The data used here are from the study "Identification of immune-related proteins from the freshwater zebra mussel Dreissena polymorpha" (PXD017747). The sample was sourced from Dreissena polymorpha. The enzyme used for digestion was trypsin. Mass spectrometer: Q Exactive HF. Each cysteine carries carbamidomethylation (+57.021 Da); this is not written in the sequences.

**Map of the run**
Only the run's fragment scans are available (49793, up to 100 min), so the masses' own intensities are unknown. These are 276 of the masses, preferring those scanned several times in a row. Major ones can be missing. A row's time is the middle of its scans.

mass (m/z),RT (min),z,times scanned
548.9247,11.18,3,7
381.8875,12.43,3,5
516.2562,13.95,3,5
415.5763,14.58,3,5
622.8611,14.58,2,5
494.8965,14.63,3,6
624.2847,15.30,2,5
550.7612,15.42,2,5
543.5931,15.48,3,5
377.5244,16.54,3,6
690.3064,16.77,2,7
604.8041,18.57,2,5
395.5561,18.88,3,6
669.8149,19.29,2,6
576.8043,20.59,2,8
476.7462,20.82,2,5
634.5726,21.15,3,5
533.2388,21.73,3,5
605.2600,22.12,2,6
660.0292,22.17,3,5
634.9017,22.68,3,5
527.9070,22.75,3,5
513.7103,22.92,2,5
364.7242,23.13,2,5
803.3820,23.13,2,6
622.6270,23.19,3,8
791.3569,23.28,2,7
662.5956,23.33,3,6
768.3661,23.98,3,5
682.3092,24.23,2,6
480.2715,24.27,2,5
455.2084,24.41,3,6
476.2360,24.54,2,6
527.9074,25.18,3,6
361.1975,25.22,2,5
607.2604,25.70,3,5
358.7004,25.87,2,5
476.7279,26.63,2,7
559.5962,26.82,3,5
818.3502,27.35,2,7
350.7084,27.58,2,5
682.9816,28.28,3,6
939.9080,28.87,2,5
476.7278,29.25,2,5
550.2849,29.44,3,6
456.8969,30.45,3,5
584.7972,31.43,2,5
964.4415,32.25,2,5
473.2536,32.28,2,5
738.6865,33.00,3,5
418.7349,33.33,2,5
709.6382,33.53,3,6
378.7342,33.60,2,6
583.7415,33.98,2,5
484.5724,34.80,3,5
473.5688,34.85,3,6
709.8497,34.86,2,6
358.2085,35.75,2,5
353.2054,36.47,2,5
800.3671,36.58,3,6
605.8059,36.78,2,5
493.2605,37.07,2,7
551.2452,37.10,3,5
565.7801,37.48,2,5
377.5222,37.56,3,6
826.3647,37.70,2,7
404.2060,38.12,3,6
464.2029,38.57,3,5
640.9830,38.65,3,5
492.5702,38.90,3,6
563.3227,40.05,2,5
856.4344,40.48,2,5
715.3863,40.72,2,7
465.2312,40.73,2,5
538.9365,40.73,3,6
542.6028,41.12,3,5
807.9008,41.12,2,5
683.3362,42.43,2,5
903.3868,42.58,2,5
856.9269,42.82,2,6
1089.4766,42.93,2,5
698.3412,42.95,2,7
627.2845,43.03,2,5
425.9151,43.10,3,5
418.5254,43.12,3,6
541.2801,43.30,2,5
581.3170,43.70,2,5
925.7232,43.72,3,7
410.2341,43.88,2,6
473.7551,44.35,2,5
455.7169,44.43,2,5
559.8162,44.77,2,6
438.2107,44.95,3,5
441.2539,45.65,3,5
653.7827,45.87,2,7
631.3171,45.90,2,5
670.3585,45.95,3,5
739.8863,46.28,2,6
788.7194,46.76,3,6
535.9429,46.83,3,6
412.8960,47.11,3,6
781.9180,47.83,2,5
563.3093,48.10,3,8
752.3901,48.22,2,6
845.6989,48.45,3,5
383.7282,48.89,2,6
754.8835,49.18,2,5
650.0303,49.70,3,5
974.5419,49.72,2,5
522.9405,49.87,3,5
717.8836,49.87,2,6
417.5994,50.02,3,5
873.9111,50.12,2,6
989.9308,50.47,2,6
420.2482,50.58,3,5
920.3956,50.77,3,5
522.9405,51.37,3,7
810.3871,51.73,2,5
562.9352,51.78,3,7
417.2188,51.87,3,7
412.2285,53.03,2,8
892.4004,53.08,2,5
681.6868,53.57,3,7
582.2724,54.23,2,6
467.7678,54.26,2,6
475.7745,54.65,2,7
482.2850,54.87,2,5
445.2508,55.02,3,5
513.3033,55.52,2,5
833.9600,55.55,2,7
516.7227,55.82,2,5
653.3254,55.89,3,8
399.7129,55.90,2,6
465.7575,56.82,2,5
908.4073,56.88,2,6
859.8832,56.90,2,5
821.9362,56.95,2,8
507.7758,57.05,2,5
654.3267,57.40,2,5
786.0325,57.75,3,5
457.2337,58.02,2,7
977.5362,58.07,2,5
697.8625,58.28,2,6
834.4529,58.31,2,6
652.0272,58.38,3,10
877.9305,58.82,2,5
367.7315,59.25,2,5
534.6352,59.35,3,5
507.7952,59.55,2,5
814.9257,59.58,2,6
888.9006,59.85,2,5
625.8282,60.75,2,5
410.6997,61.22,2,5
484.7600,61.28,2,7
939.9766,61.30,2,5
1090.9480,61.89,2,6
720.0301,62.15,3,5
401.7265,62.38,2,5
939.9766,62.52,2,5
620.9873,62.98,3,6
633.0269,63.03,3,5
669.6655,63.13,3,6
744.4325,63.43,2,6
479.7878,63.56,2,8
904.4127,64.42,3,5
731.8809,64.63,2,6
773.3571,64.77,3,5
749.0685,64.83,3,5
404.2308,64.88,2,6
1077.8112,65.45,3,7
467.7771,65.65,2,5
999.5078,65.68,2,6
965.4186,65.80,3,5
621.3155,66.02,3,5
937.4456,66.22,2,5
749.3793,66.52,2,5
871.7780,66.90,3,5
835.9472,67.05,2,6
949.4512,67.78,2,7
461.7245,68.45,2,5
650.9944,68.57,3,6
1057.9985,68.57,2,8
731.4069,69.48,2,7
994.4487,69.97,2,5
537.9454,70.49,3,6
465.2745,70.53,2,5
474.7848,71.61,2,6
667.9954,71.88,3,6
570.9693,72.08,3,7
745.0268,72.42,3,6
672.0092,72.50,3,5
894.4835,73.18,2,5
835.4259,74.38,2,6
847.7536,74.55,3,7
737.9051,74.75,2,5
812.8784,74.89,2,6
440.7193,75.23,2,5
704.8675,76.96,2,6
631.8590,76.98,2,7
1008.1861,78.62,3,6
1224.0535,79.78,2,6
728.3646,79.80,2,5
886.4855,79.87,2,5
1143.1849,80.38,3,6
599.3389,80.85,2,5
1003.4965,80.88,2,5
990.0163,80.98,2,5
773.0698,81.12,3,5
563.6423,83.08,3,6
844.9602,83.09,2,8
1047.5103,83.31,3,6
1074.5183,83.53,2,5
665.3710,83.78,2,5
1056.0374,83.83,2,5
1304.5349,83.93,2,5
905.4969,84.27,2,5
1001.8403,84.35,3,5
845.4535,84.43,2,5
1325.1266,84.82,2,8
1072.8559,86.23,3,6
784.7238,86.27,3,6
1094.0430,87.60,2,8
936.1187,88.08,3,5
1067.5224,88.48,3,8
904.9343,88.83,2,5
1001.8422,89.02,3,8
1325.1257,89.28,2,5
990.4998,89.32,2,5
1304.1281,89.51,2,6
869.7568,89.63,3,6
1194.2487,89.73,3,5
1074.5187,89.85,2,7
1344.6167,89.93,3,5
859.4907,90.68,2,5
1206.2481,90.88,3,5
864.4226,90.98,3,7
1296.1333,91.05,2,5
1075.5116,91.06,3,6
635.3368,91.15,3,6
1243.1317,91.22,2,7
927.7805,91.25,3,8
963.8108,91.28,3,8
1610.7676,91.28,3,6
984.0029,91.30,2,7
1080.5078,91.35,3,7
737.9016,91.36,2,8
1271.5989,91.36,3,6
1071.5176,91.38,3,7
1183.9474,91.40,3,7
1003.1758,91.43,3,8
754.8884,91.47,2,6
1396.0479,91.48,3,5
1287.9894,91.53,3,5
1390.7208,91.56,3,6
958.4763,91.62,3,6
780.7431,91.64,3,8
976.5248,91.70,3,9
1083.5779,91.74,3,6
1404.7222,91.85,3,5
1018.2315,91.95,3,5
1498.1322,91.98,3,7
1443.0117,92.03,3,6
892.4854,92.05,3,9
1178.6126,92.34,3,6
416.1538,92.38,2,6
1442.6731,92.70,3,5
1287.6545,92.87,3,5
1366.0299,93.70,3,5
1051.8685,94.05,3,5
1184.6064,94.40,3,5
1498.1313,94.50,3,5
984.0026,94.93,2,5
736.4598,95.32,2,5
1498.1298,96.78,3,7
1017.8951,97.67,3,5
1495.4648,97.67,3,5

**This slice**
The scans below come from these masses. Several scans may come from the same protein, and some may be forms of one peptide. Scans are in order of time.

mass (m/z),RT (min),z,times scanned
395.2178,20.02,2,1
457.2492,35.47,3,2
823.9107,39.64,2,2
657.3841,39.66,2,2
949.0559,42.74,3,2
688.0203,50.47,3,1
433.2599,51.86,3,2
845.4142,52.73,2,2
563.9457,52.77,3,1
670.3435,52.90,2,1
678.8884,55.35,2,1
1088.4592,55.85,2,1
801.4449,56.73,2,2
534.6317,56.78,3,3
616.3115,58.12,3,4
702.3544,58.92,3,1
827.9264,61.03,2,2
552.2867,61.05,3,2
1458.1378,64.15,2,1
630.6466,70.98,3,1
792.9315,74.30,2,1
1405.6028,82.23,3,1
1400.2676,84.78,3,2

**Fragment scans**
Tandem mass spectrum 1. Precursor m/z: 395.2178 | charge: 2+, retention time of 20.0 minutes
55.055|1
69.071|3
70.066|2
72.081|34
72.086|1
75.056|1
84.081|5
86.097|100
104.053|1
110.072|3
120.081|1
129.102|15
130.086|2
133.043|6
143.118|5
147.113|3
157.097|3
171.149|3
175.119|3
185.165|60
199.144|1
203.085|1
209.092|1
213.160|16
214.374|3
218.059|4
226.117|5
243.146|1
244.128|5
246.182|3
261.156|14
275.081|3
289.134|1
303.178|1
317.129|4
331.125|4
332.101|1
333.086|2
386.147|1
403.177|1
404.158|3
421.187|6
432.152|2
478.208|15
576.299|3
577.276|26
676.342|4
Ranking:
* IVVGCNK (prob. 0.99)
Peaks accounted for:
Imm-L/I 86.097
a2 185.165
Imm-V 72.081
y5 577.276
b2 213.160
y4 478.208
y1-H2O 129.102
y2 261.156
Imm-C(cam) 133.043
y3 421.187
Imm-K-NH3 84.081
y2-NH3 244.128
internal VGC 317.129
internal GC 218.059
y6 676.342
y1 147.113
internal CN 275.081
internal VV-CO 171.149
y3-NH3 404.158
internal VG 157.097
y1-NH3 130.086
internal GCN 332.101
y2-H2O 243.146
y3-H2O 403.177
internal VV 199.144

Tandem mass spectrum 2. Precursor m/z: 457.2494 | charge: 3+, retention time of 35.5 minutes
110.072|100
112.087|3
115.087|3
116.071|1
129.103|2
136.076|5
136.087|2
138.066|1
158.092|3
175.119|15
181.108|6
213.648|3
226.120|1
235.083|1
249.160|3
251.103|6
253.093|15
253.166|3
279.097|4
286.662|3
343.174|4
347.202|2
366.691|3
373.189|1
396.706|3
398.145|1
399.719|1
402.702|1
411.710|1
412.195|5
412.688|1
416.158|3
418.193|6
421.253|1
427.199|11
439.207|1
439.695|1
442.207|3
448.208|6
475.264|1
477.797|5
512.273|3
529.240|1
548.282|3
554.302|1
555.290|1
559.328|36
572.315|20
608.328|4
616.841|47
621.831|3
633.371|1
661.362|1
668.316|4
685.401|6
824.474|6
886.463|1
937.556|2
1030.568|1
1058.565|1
Ranking:
* HDYIRLPQTAR (prob. 0.99)
Peaks accounted for:
Imm-H 110.072
y10²⁺ 616.841
y9²⁺ 559.328
y5 572.315
y1 175.119
b2 253.093
y6 685.401
internal DY-CO 251.103
y7-NH3 824.474
y8²⁺ 477.797
Imm-Y 136.076
internal DY 279.097
b5-NH3 668.316
b5²⁺ 343.174
y10-NH3²⁺ 608.328
y1-NH3 158.092
Imm-R-NH3 112.087
y5²⁺ 286.662
b8²⁺ 512.273
b3 416.158
internal DYIR 548.282
y8-NH3 937.556
y3 347.202
y4 475.264
b3-H2O 398.145
b6²⁺ 399.719
y7²⁺ 421.253
y5-H2O 554.302
b4 529.240
internal PQ 226.120
b2-H2O 235.083
y5-NH3 555.290

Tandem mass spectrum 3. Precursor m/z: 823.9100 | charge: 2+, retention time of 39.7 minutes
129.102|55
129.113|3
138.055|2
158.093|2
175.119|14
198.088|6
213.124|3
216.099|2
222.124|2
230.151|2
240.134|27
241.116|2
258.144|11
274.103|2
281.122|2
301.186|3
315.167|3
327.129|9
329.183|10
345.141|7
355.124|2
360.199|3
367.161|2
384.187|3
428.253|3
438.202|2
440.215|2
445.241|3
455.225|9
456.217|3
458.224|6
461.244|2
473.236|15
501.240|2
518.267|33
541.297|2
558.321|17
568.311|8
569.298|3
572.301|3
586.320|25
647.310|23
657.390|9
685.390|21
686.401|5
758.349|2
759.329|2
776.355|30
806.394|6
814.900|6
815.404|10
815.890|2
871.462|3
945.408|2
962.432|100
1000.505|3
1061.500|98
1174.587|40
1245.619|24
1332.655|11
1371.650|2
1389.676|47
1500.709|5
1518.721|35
Ranking:
* KEGSAIVWEEGTGQR (prob. 0.99)
Peaks accounted for:
y8 962.432
y9 1061.500
y13 1389.676
y10 1174.587
y14 1518.721
y5 518.267
y7 776.355
b2-H2O 240.134
b6 586.320
y11 1245.619
y6 647.310
b7 685.390
a6 558.321
b5 473.236
y1 175.119
y12 1332.655
b2 258.144
internal GSAI 329.183
parent-NH3²⁺ 815.404
b5-H2O 455.225
a7 657.390
b6-H2O 568.311
internal EGSA 345.141
parent-H2O²⁺ 814.900
internal GSA-H2O 198.088
y14-H2O 1500.709
b9 1000.505
b3 315.167
b4-H2O 384.187
a5 445.241
b6-NH3 569.298
y3 360.199
Imm-R 129.113
b8 871.462
y4 461.244
y13-H2O 1371.650
internal GSA 216.099
y8-NH3 945.408
y7-NH3 759.329
b2-NH3 241.116
y5-NH3 501.240
a2 230.151
y7-H2O 758.349
y1-NH3 158.093
internal EGS 274.103

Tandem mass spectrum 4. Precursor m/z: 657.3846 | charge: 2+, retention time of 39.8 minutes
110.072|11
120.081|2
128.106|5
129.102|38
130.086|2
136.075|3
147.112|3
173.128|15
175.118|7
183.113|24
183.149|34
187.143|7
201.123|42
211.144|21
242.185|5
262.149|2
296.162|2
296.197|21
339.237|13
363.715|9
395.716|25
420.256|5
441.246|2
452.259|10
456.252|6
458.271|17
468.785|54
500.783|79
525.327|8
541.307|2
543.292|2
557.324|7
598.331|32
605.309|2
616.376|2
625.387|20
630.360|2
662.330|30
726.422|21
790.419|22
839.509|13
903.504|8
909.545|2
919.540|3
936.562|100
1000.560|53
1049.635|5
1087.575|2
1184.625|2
Ranking:
* VTIPLKGM(ox)PVSR (prob. 0.99)
Peaks accounted for:
y9-CH4SO 936.562
y9²⁺ 500.783
y9-CH4SO²⁺ 468.785
y9 1000.560
b2 201.123
internal IP-CO 183.149
y6-CH4SO 598.331
y6 662.330
y7²⁺ 395.716
b2-H2O 183.113
y7 790.419
b3-H2O 296.197
y7-CH4SO 726.422
internal IP 211.144
parent-CH4SO²⁺ 625.387
y4 458.271
a2 173.128
internal PLK 339.237
y8-CH4SO 839.509
y8²⁺ 452.259
y7-CH4SO²⁺ 363.715
y8 903.504
y10-CH4SO²⁺ 525.327
y1 175.118
y10²⁺ 557.324
internal LK 242.185
y8-CH4SO²⁺ 420.256
y5-CH4SO 541.307
internal PLKGM(ox) 543.292
y2 262.149
y5 605.309
y4-NH3 441.246

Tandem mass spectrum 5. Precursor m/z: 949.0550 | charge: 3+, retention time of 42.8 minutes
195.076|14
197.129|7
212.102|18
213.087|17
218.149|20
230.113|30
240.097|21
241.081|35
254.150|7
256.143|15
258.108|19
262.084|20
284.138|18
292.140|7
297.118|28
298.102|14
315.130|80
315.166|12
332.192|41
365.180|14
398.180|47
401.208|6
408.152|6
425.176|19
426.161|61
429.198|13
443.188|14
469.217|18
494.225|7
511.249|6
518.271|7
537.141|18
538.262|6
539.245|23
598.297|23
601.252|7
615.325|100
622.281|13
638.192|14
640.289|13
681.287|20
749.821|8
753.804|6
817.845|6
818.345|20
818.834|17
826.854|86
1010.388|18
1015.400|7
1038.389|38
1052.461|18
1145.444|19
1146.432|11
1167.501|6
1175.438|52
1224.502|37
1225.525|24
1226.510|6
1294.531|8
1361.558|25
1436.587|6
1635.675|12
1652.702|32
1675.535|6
Ranking:
* QEGQLTCTCDPGHHGDNCYPWNAK (prob. 0.99)
Peaks accounted for:
y5 615.325
y14²⁺ 826.854
b3 315.130
b4-NH3 426.161
b10-H2O 1175.438
internal PWN 398.180
y3 332.192
y10 1224.502
b2-NH3 241.081
y14 1652.702
a2 230.113
b3-H2O 297.118
y11 1361.558
y5-NH3 598.297
b5-NH3 539.245
b2-H2O 240.097
y14-NH3²⁺ 818.345
y2 218.149
internal TC 262.084
y11²⁺ 681.287
y19²⁺ 1145.444
b2 258.108
b4-H2O 425.176
internal CTCD 537.141
y8 1052.461
internal PWNA 469.217
internal PW 284.138
internal DP 213.087
internal PW-CO 256.143
b3-NH3 298.102
b4 443.188
internal PGHH 429.198
b6-NH3 640.289
y14-NH3 1635.675
y3-NH3 315.166
y22²⁺ 1294.531
y12²⁺ 749.821
y4 518.271
internal PGH 292.140
b5-H2O 538.262
y14-H2O²⁺ 817.845

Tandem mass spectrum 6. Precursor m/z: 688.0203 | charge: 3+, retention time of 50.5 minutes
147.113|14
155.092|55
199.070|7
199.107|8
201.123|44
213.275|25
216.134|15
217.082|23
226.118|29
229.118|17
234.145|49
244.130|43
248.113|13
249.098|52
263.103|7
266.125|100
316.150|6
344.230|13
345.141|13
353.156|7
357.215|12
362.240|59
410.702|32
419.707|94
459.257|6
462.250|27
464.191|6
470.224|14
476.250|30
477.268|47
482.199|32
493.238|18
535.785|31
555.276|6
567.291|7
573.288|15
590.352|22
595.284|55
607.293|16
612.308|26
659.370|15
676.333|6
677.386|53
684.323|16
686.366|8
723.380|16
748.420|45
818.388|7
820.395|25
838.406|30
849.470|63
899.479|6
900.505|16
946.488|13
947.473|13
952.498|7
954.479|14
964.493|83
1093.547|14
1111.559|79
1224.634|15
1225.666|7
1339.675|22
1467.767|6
Ranking:
* HQSELKDIFDTASIDKSK (prob. 0.99)
Peaks accounted for:
b2 266.125
b7²⁺ 419.707
y9 964.493
y10 1111.559
y8 849.470
y3 362.240
b5 595.284
y6 677.386
b2-NH3 249.098
y2 234.145
y4 477.268
y7 748.420
internal SI 201.123
internal KD 244.130
b4 482.199
b7-H2O²⁺ 410.702
b8²⁺ 476.250
b7 838.406
b7-H2O 820.395
internal SE 217.082
y5 590.352
y12 1339.675
internal DI 229.118
b10²⁺ 607.293
b6 723.380
y6-H2O 659.370
y2-H2O 216.134
y11 1224.634
y10-H2O 1093.547
y17-NH3²⁺ 954.479
y1 147.113
b2-H2O 248.113
internal QSE 345.141
y9-NH3 947.473
y3-H2O 344.230
y9-H2O 946.488
internal LKD 357.215
internal FD 263.103
internal SE-H2O 199.070
b3 353.156
a5 567.291
y13 1467.767
internal SID 316.150
y4-H2O 459.257
b4-H2O 464.191

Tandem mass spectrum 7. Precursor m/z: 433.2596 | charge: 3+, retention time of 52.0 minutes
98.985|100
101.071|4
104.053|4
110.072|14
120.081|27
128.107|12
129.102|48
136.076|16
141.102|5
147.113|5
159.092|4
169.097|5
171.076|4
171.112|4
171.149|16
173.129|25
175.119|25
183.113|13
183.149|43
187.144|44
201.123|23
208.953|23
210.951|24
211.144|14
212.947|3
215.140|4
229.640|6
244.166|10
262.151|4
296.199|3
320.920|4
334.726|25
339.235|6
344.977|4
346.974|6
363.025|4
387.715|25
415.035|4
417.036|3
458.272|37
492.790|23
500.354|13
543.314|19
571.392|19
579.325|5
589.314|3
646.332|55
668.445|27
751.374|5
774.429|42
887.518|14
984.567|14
Against scan 4, the neutral mass is about 16.00 Da lighter. The peaks in common include scan 4's b2, y1, y2 and y4. Shifted by that mass, divided by the ion's charge: scan 4's y5 to 589.314, y6 to 646.332, y7 to 774.429, y7²⁺ to 387.715, y8 to 887.518.
Ranking:
* VTIPLKGMPVSR (prob. 0.99)
Peaks accounted for:
y6 646.332
y7 774.429
y4 458.272
y7²⁺ 387.715
y1 175.119
a2 173.129
y9²⁺ 492.790
b2 201.123
y8 887.518
y9 984.567
b2-H2O 183.113
y4²⁺ 229.640
Imm-M 104.053
y2 262.151
y5 589.314
b3-H2O 296.199

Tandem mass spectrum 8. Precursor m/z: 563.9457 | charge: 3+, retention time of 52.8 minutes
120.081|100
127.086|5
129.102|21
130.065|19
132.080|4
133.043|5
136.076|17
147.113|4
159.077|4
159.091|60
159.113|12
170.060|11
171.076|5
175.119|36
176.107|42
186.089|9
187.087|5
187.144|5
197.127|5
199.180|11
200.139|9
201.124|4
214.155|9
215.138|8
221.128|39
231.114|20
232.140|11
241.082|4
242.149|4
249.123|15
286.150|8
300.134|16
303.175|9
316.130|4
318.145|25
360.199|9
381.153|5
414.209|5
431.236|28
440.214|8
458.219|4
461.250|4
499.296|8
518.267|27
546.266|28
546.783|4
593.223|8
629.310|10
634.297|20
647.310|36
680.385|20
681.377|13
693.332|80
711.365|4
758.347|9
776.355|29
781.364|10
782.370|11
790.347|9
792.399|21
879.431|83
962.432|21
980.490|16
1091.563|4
Against scan 3, this peptide measures about 43.01 Da heavier. Recurring here: scan 3's y1, y3, y4, y5, y6, y7 and y8.
Ranking:
* K(carb)EGSAIVWEEGTGQR (prob. 0.70)
* (carb)-KEGSAIVWEEGTGQR (prob. 0.05)
The peaks do not settle the modification site.
Peaks accounted for (best match):
Imm-W 159.091
y6 647.310
y1 175.119
y7 776.355
y5 518.267
y8 962.432
y2 303.175
y3 360.199
y2-NH3 286.150
b3-NH3²⁺ 171.076
y4 461.250
b7-NH3 711.365

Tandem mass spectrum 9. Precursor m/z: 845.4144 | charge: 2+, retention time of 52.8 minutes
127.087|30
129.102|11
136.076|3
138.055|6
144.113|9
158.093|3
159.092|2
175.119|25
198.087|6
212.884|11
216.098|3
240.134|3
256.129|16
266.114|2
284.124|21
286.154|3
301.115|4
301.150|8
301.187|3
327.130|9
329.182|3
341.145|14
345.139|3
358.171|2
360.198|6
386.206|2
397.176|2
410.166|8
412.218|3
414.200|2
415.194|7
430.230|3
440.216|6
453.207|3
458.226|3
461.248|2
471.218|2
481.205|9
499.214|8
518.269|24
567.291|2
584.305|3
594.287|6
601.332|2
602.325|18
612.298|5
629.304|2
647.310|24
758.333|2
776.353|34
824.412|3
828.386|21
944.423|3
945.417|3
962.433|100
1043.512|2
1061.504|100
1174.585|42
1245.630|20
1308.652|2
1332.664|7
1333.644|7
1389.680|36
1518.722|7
Against scan 3, the neutral mass is about 43.01 Da heavier. Shared peaks include that scan's y7, y8, y9, y10, y11, y12, y13 and y14. Shifted by that mass: scan 3's b2 to 301.150, b3 to 358.171, b9 to 1043.512.
Ranking:
* K(carb)EGSAIVWEEGTGQR (prob. 0.75)
* (carb)-KEGSAIVWEEGTGQR (prob. 0.15)
The peaks do not settle the modification site.
Peaks accounted for (best match):
y9 1061.504
y8 962.433
y10 1174.585
y13 1389.680
y7 776.353
y1 175.119
y5 518.269
y6 647.310
b2-NH3 284.124
y11 1245.630
b3-NH3 341.145
a1 144.113
b2 301.150
b5-NH3 499.214
y12 1332.664
y14 1518.722
y3 360.198
internal GSA-H2O 198.087
b6-NH3 612.298
y8-NH3 945.417
y1-NH3 158.093
internal GSA 216.098
y2-NH3 286.154
internal GSAI 329.182
internal EGSA 345.139
y8-H2O 944.423
Imm-W 159.092
y6-H2O 629.304
y7-H2O 758.333
b9 1043.512
y4 461.248
b3 358.171

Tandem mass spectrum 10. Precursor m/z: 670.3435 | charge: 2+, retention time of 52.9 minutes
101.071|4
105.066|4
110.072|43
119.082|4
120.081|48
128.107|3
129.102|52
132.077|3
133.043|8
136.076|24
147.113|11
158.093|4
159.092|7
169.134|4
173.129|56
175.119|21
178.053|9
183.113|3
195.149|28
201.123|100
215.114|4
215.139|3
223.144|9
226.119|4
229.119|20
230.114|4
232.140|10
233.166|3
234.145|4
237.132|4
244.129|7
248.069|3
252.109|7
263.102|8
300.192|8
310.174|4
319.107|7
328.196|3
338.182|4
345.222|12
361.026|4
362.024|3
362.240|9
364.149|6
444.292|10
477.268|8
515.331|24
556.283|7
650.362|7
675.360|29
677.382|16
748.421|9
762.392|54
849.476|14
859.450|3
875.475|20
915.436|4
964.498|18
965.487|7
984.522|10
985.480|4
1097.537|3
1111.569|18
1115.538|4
Compared with scan 6, this peptide measures about 722.37 Da lighter. Recurring here: that scan's y2, y3, y4, y6, y7, y8, y9 and y10.
Ranking:
* DIFDTASIDKSK (prob. 0.99)
Peaks accounted for:
a2 201.123
y1-H2O 129.102
Imm-F 120.081
b2 229.119
y10 1111.569
y9 964.498
y6 677.382
y8 849.476
y1 147.113
y7 748.421
y3 362.240
y4 477.268
y10²⁺ 556.283
internal FDT 364.149
y2 234.145
Probable second peptide in the scan: SIVVHNPDGSKLSCAVIGR [z=3] - y1 175.119, y2 232.140, b3 300.192, y3 345.222, y4 444.292, y5 515.331, b6 650.362, y6 675.360, y7 762.392, y8 875.475

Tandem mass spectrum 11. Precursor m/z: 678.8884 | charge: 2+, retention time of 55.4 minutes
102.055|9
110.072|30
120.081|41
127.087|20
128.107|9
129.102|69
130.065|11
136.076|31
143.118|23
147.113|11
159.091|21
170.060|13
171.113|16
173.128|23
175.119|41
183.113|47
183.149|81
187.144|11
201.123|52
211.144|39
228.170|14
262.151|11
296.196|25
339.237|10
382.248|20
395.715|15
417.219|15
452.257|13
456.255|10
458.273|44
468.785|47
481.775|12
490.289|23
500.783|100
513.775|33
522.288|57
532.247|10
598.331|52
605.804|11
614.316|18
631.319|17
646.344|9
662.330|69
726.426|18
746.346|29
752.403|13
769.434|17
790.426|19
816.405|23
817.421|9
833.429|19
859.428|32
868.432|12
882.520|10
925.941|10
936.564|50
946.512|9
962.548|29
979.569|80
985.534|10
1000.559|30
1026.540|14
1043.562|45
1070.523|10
Compared with scan 4, the neutral mass is about 43.01 Da heavier. Shared peaks include that scan's b2, y1, y2, y4 and y6. Shifted by that mass, divided by the ion's charge: that scan's y7 to 833.429, y7²⁺ to 417.219, y8 to 946.512, y9 to 1043.562, y9²⁺ to 522.288.
Ranking:
* VTIPLK(carb)GM(ox)PVSR (prob. 0.90)
Peaks accounted for:
y9-CH4SO 979.569
y6 662.330
y9²⁺ 522.288
b2 201.123
y6-CH4SO 598.331
b2-H2O 183.113
y9 1043.562
y4 458.273
y1 175.119
y9-NH3²⁺ 513.775
b3-H2O 296.196
a2 173.128
y9-CH4SO²⁺ 490.289
y7-NH3 816.405
y7 833.429
y7-CH4SO 769.434
y7²⁺ 417.219
y9-NH3 1026.540
y2 262.151
y8-CH4SO 882.520
y8 946.512

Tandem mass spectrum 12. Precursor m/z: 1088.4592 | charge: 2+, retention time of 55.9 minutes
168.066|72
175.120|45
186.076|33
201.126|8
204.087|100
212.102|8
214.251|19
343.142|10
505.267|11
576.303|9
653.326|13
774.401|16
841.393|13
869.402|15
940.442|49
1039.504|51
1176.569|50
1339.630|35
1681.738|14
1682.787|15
Ranking:
* MDCSPNMYHVASEYTVDR with an M+1 precursor (prob. 0.90)
Peaks accounted for:
y9 1039.504
y10 1176.569
y8 940.442
y1 175.120
y11 1339.630
y7 869.402
y14²⁺ 841.393
y5 653.326
internal PNM 343.142
internal PN 212.102
internal TV 201.126

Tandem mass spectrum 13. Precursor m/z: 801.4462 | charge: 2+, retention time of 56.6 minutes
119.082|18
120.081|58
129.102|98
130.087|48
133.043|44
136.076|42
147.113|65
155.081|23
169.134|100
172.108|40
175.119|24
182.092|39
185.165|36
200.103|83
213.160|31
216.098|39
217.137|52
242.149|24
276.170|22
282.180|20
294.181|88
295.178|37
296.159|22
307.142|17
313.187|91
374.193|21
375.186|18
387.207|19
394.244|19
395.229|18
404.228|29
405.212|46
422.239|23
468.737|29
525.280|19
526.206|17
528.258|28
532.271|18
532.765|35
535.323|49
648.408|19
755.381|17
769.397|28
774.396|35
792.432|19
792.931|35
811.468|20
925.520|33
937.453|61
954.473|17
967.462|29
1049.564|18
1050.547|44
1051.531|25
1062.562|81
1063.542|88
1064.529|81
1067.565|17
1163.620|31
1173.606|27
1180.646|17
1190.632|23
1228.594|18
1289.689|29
Ranking:
* QAIVQHNYILQFK (prob. 0.99)
Peaks accounted for:
y1-H2O 129.102
b3 313.187
y2 294.181
b2 200.103
y8 1062.562
y1 147.113
b8-NH3 937.453
Imm-F 120.081
y4 535.323
y1-NH3 130.087
y3-NH3 405.212
b9-NH3 1050.547
Imm-Y 136.076
a2 172.108
b2-H2O 182.092
b3-H2O 295.178
internal IV-CO 185.165
parent-NH3²⁺ 792.931
b7-NH3 774.396
y7 925.520
internal IV 213.160
b10-NH3 1163.620
y10 1289.689
y3-H2O 404.228
b8-H2O²⁺ 468.737
internal HNYI 528.258
y9-NH3 1173.606
internal LQ 242.149
y9 1190.632
y3 422.239
b3-NH3 296.159
y2-H2O 276.170
y6 811.468
parent-H2O²⁺ 792.432
y5 648.408
b9-H2O²⁺ 525.280
b4-H2O 394.244
b7-H2O²⁺ 387.207
b4-NH3 395.229
b9 1067.565
b10 1180.646
b8 954.473

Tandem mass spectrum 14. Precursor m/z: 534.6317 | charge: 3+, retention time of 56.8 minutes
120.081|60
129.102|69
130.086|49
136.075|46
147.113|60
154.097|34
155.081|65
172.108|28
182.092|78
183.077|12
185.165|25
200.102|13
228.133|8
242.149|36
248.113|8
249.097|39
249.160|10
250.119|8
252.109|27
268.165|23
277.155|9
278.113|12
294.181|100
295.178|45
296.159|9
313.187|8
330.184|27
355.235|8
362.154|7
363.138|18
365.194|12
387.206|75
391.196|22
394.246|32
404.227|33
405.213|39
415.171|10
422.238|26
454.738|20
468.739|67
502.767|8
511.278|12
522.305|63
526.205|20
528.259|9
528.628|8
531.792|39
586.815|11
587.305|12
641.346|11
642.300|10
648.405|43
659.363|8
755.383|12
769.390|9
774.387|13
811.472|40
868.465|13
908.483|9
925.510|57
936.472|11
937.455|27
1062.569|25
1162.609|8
Same neutral mass as scan 13, in a different charge state and at about the same time. The peaks in common include that scan's b3, y1, y2, y3, y5, y6, y7 and y8.
Ranking:
* QAIVQHNYILQFK (prob. 0.99)
Peaks accounted for:
y2 294.181
b2-H2O 182.092
b7-H2O²⁺ 387.206
y1-H2O 129.102
b8-H2O²⁺ 468.739
b5-H2O 522.305
Imm-F 120.081
y1 147.113
y7 925.510
y1-NH3 130.086
Imm-Y 136.075
b3-H2O 295.178
y5 648.405
y6 811.472
y3-NH3 405.213
y8²⁺ 531.792
internal LQ 242.149
y3-H2O 404.227
b4-H2O 394.246
a2 172.108
b8-NH3 937.455
internal HN 252.109
b6-H2O²⁺ 330.184
y3 422.238
y8 1062.569
y4²⁺ 268.165
internal NYI 391.196
b2 200.102
b7-NH3 774.387
y9-NH3²⁺ 587.305
internal NY 278.113
b2-NH3 183.077
internal VQH 365.194
b8-H2O 936.472
internal HNY 415.171
internal HNYI 528.259
b3-NH3 296.159
y2-NH3 277.155
y7-NH3 908.483
parent-H2O³⁺ 528.628
b6-H2O 659.363
b3 313.187
internal ILQ 355.235
internal VQ 228.133
internal NY-CO 250.119

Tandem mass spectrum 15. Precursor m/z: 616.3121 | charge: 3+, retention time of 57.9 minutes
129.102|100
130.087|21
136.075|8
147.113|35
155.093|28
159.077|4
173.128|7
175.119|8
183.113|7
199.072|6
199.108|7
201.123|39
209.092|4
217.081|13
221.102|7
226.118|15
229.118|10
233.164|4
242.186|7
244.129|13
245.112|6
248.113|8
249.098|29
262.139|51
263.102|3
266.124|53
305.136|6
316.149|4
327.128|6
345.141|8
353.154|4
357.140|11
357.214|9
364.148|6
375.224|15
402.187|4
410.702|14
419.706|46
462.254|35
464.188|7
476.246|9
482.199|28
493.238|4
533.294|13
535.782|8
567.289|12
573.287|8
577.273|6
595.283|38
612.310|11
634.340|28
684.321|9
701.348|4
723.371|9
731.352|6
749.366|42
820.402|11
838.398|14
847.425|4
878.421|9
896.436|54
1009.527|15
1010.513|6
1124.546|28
Relative to scan 6, this peptide measures about 215.12 Da lighter. The peaks in common include that scan's b3, b4, b5, b6, b7, b7²⁺, b8²⁺ and y1. Shifted by that mass: scan 6's y4 to 262.139 (y2 here), y5 to 375.224 (y3 here), y6 to 462.254 (y4 here), y7 to 533.294 (y5 here), y8 to 634.340 (y6 here).
Ranking:
* HQSELKDIFDTASIDK (prob. 0.99)
Peaks accounted for:
y1-H2O 129.102
y8 896.436
b2 266.124
y2 262.139
b7²⁺ 419.706
y7 749.366
internal SI 201.123
b5 595.283
y4 462.254
y1 147.113
b2-NH3 249.098
y6 634.340
b4 482.199
y10 1124.546
y1-NH3 130.087
y9 1009.527
y3 375.224
b7-H2O²⁺ 410.702
b7 838.398
y5 533.294
internal SE 217.081
y2-H2O 244.129
a5 567.289
internal DI 229.118
y3-H2O 357.214
y8-H2O 878.421
b6 723.371
b8²⁺ 476.246
internal QSE 345.141
b2-H2O 248.113
internal SI-CO 173.128
internal SI-H2O 183.113
internal LK 242.186
b4-H2O 464.188
y2-NH3 245.112
b5-H2O 577.273
y7-H2O 731.352
internal FDT 364.148
internal SE-H2O 199.072
internal QSE-H2O 327.128
b3 353.154
internal SID 316.149
internal AS 159.077
internal FD 263.102

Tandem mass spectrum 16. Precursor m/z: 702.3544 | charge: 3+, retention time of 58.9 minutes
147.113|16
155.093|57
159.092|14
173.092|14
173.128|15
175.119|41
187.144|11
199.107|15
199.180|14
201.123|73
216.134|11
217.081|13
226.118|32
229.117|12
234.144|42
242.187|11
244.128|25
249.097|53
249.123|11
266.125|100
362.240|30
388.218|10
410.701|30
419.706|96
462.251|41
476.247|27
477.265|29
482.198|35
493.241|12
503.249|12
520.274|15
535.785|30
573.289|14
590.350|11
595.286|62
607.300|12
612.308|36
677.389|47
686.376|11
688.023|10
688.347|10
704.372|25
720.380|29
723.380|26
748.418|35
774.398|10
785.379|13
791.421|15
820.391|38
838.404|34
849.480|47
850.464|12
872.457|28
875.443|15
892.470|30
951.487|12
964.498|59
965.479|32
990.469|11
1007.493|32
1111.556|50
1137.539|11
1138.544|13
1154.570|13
Ranking: no confident match

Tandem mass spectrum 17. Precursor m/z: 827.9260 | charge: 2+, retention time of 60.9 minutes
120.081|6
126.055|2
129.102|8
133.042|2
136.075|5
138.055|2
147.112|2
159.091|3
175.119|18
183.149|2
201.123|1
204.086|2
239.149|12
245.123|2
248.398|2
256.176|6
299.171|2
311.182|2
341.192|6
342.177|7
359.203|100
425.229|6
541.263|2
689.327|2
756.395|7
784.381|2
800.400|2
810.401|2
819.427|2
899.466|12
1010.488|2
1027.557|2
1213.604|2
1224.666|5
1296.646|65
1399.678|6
Ranking:
* VRWWQPLSQDPSR (prob. 0.99)
Peaks accounted for:
y3 359.203
b10 1296.646
y1 175.119
y8 899.466
b2-NH3 239.149
y3-NH3 342.177
b5 756.395
y11 1399.678
y3-H2O 341.192
b2 256.176
b3-NH3 425.229
Imm-W 159.091
y7-H2O 784.381
y10 1213.604
parent-NH3²⁺ 819.427
y2-NH3 245.123
y6 689.327
internal PLSQD 541.263
y9-NH3 1010.488
internal LS 201.123

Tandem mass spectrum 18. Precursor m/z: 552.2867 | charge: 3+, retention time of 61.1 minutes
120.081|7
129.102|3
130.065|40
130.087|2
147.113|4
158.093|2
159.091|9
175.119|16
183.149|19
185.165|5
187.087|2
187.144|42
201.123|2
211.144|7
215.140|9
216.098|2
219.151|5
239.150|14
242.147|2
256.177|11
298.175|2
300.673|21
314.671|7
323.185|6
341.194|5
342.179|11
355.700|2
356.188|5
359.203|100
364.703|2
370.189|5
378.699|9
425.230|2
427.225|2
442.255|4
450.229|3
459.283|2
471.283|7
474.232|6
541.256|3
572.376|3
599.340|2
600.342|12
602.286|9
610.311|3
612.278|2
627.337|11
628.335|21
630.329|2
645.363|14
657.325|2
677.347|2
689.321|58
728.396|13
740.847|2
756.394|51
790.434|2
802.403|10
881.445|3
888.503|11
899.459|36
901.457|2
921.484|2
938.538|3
The same neutral mass as scan 17, in a different charge state and at about the same time. Recurring here: scan 17's b2, b5, y1, y3, y6 and y8.
Ranking:
* VRWWQPLSQDPSR (prob. 0.99)
Peaks accounted for:
y3 359.203
y6 689.321
b5 756.394
y8 899.459
b4 628.335
internal PL-CO 183.149
y1 175.119
b2-NH3 239.150
a5 728.396
a4 600.342
y3-NH3 342.179
b2 256.177
y7 802.403
y5 602.286
b5²⁺ 378.699
Imm-W 159.091
internal PL 211.144
b4²⁺ 314.671
b2-NH3²⁺ 120.081
y4 474.232
y3-H2O 341.194
b5-NH3²⁺ 370.189
b3 442.255
y8²⁺ 450.229
y8-H2O 881.445
internal RWWQ 657.325
b3-NH3 425.230
b6²⁺ 427.225
internal SQ 216.098
internal LS 201.123
y1-NH3 158.093
internal PLS 298.175

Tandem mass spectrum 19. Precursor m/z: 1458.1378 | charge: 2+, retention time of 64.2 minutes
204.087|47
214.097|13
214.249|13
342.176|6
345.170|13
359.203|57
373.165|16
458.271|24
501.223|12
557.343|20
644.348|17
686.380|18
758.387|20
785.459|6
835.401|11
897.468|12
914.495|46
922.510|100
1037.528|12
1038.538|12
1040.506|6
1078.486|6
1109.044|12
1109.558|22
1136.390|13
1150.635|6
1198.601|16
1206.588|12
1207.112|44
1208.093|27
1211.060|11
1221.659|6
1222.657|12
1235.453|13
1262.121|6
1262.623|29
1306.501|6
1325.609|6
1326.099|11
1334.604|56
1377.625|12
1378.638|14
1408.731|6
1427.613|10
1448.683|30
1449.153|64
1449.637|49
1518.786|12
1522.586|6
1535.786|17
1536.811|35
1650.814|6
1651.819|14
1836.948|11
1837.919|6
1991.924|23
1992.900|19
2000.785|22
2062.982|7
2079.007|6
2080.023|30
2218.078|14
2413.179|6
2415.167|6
Ranking:
* MDCSPNMYHVASEYTVDRNPVWSR with an M+1 precursor (prob. 0.90)
Peaks accounted for:
parent-NH3²⁺ 1449.153
y22²⁺ 1334.604
y7 914.495
y17 isotope 2080.023
b17 2000.785
y6 758.387
y5 644.348
b9 1136.390
b10 1235.453
y7-NH3 897.468
y22-NH3²⁺ 1326.099
y20²⁺ 1211.060
y22-H2O²⁺ 1325.609
b13 1522.586
y17 2079.007
b11 1306.501

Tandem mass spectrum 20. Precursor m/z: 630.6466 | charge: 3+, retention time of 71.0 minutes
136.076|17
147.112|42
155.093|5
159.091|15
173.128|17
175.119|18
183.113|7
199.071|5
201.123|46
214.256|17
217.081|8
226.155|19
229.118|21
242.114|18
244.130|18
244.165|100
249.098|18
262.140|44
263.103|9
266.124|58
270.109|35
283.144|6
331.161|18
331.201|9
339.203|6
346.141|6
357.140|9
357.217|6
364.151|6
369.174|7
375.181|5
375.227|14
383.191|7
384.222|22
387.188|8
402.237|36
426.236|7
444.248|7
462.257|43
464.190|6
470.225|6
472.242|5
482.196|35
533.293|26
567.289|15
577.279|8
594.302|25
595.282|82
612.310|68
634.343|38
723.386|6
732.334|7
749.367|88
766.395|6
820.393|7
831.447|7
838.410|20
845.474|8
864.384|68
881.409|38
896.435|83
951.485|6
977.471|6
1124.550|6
Ranking: no confident match

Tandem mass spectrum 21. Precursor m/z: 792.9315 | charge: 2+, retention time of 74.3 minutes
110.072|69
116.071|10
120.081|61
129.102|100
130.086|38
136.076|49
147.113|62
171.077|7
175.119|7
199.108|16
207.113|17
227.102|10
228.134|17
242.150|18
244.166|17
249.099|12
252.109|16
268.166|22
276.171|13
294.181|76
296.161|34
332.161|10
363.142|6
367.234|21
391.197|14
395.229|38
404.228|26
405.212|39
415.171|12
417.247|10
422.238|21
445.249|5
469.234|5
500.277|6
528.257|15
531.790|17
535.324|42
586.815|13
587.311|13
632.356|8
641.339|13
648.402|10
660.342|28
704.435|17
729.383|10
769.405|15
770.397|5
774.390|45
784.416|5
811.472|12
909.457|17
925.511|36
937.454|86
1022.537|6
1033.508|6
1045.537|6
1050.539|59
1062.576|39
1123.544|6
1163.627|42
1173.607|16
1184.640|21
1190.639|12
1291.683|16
Compared with scan 14, this peptide measures about 17.02 Da lighter. Shared peaks include that scan's y1, y2, y3, y5, y6, y7, y8 and y8²⁺. Moved by the same mass: scan 14's b3 to 296.161.
Ranking:
* (pyro)-QAIVQHNYILQFK (prob. 0.99)
Peaks accounted for:
y1-H2O 129.102
b8 937.454
y2 294.181
Imm-H 110.072
y1 147.113
Imm-F 120.081
b9 1050.539
Imm-Y 136.076
b7 774.390
b10 1163.627
y4 535.324
y3-NH3 405.212
y8 1062.576
y1-NH3 130.086
b4 395.229
y7 925.511
b3 296.161
b6 660.342
y3-H2O 404.228
a3 268.166
a4 367.234
y3 422.238
internal LQ 242.150
a8 909.457
internal VQ 228.134
y8²⁺ 531.790
y9-NH3 1173.607
internal HN 252.109
b11 1291.683
internal HNYI 528.257
internal NYI 391.197
y2-H2O 276.171
y9-NH3²⁺ 587.311
y9 1190.639
internal HNY 415.171
y6 811.472
y5 648.402
a6 632.356
a9 1022.537
b9-NH3 1033.508
y8-NH3 1045.537
b8²⁺ 469.234
parent-NH3²⁺ 784.416

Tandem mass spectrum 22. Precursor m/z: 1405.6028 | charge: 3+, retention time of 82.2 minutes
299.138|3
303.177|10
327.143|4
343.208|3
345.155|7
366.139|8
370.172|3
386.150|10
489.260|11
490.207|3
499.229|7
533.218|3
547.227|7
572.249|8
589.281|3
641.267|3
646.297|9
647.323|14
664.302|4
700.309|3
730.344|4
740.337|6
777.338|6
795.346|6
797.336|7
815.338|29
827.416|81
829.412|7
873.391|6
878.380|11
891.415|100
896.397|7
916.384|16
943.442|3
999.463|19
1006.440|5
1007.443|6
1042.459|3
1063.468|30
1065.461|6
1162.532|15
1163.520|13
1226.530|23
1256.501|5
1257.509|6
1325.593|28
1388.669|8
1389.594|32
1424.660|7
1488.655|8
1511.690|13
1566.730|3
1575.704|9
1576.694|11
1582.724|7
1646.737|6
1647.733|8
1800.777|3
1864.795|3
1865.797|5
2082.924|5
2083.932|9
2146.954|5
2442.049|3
Ranking:
* GMSWAYVTPQCLSNDPTCPGGASMASVYYGDPM(ox)GTWQR (prob. 0.90)
Peaks accounted for:
y7 891.415
y7-CH4SO 827.416
y11 1389.594
y9 1063.468
y14-NH3²⁺ 815.338
y11-CH4SO 1325.593
y10 1226.530
y9-CH4SO 999.463
y10-CH4SO 1162.532
y5 647.323
y13-CH4SO 1511.690
y13 isotope 1576.694
y3 489.260
b8-H2O 878.380
y2 303.177
internal PQC 386.150
y20-CH4SO isotope 2083.932
y13 1575.704
y12 1488.655
y14 isotope 1647.733
y14-CH4SO 1582.724
b8 896.397
y12-CH4SO 1424.660
internal SWA 345.155
y20-NH3²⁺ 1065.461
y8 isotope 1007.443
b7-H2O 777.338
b7 795.346
y14 1646.737
y7-H2O 873.391
y8 1006.440
y20 2146.954
y20-CH4SO 2082.924
y16 isotope 1865.797
internal SWA-H2O 327.143
b5 533.218
internal PQCLSN 700.309
y16 1864.795
internal PGGAS 370.172

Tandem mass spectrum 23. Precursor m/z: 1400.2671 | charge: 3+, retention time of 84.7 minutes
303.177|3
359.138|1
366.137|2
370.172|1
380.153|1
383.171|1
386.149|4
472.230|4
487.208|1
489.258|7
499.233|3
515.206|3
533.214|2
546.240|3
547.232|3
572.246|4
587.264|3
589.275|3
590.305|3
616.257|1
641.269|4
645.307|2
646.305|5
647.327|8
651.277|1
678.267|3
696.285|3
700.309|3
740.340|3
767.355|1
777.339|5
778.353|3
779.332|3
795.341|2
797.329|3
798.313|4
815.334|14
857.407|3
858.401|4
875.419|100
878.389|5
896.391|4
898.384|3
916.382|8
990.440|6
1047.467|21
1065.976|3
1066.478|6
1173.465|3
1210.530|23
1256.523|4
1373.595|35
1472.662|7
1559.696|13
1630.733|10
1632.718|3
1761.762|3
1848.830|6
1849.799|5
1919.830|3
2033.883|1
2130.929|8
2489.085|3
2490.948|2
Relative to scan 22, this peptide measures about 16.01 Da lighter. Recurring here: scan 22's b5, b7, b8, y2, y3 and y5. Moved by the same mass: scan 22's y7 to 875.419, y8 to 990.440, y9 to 1047.467, y10 to 1210.530, y11 to 1373.595.
Ranking:
* GMSWAYVTPQCLSNDPTCPGGASMASVYYGDPMGTWQR (prob. 0.99)
Peaks accounted for:
y7 875.419
y11 1373.595
y10 1210.530
y9 1047.467
y13 1559.696
y14 1630.733
y20 2130.929
y5 647.327
y16-NH3²⁺ 916.382
y12 1472.662
y3 489.258
y8 990.440
y16 1848.830
y20²⁺ isotope 1066.478
b8-H2O 878.389
b7-H2O 777.339
y7-NH3 858.401
b8 896.391
internal PQC 386.149
y3-NH3 472.230
y15 1761.762
y20²⁺ 1065.976
b6-H2O 678.267
y7-H2O 857.407
y2 303.177
internal PQCLSN 700.309
y6 778.353
y23 2489.085
b6 696.285
internal PQCL 499.233
y17 1919.830
y4 590.305
b5-H2O 515.206
b7 795.341
b5 533.214
a7 767.355
internal PTC 359.138
y19 2033.883
internal PGGAS 370.172
y8-NH3²⁺ 487.208

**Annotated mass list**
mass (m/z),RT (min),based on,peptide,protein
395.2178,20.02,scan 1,IVVGCNK,Reelin (A0A9D4FR46)
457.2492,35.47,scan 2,HDYIRLPQTAR,Reelin (A0A9D4FR46)
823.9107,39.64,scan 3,KEGSAIVWEEGTGQR,Reelin (A0A9D4FR46)
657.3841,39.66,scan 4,VTIPLKGM(ox)PVSR,Reelin (A0A9D4FR46)
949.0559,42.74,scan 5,QEGQLTCTCDPGHHGDNCYPWNAK,Reelin (A0A9D4FR46)
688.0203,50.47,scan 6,HQSELKDIFDTASIDKSK,Reelin (A0A9D4FR46)
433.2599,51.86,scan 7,VTIPLKGMPVSR,Reelin (A0A9D4FR46)
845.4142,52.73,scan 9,K(carb)EGSAIVWEEGTGQR (site uncertain),Reelin (A0A9D4FR46)
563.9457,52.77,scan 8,K(carb)EGSAIVWEEGTGQR (uncertain),"Reelin (A0A9D4FR46), if the peptide is right"
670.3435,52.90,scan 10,DIFDTASIDKSK,Reelin (A0A9D4FR46)
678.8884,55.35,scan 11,VTIPLK(carb)GM(ox)PVSR,Reelin (A0A9D4FR46)
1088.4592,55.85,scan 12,MDCSPNMYHVASEYTVDR with an M+1 precursor,Reelin (A0A9D4FR46)
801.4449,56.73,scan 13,QAIVQHNYILQFK,Reelin (A0A9D4FR46)
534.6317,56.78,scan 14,QAIVQHNYILQFK,Reelin (A0A9D4FR46)
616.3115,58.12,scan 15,HQSELKDIFDTASIDK,Reelin (A0A9D4FR46)
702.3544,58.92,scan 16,unlabelled,-
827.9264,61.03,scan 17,VRWWQPLSQDPSR,Reelin (A0A9D4FR46)
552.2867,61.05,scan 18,VRWWQPLSQDPSR,Reelin (A0A9D4FR46)
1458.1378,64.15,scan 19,MDCSPNMYHVASEYTVDRNPVWSR with an M+1 precursor,Reelin (A0A9D4FR46)
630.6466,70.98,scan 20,unlabelled,-
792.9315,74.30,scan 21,(pyro)-QAIVQHNYILQFK,Reelin (A0A9D4FR46)
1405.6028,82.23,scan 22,GMSWAYVTPQCLSNDPTCPGGASMASVYYGDPM(ox)GTWQR,Reelin (A0A9D4FR46)
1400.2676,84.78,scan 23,GMSWAYVTPQCLSNDPTCPGGASMASVYYGDPMGTWQR,Reelin (A0A9D4FR46)

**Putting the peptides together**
- Scans 1, 2, 3, 4, 5, 6, 7, 9, 10, 11, 12, 13, 14, 15, 17, 18, 19, 21, 22 and 23: 13 peptides of Reelin (DPMN_131701, A0A9D4FR46). These scans cover residues 1576-1625, 1701-1742, 1840-1850, 1856-1868, 1920-1934, 1940-1959 and 1998-2021 of its 2271 residues. Scan 8 may belong here too.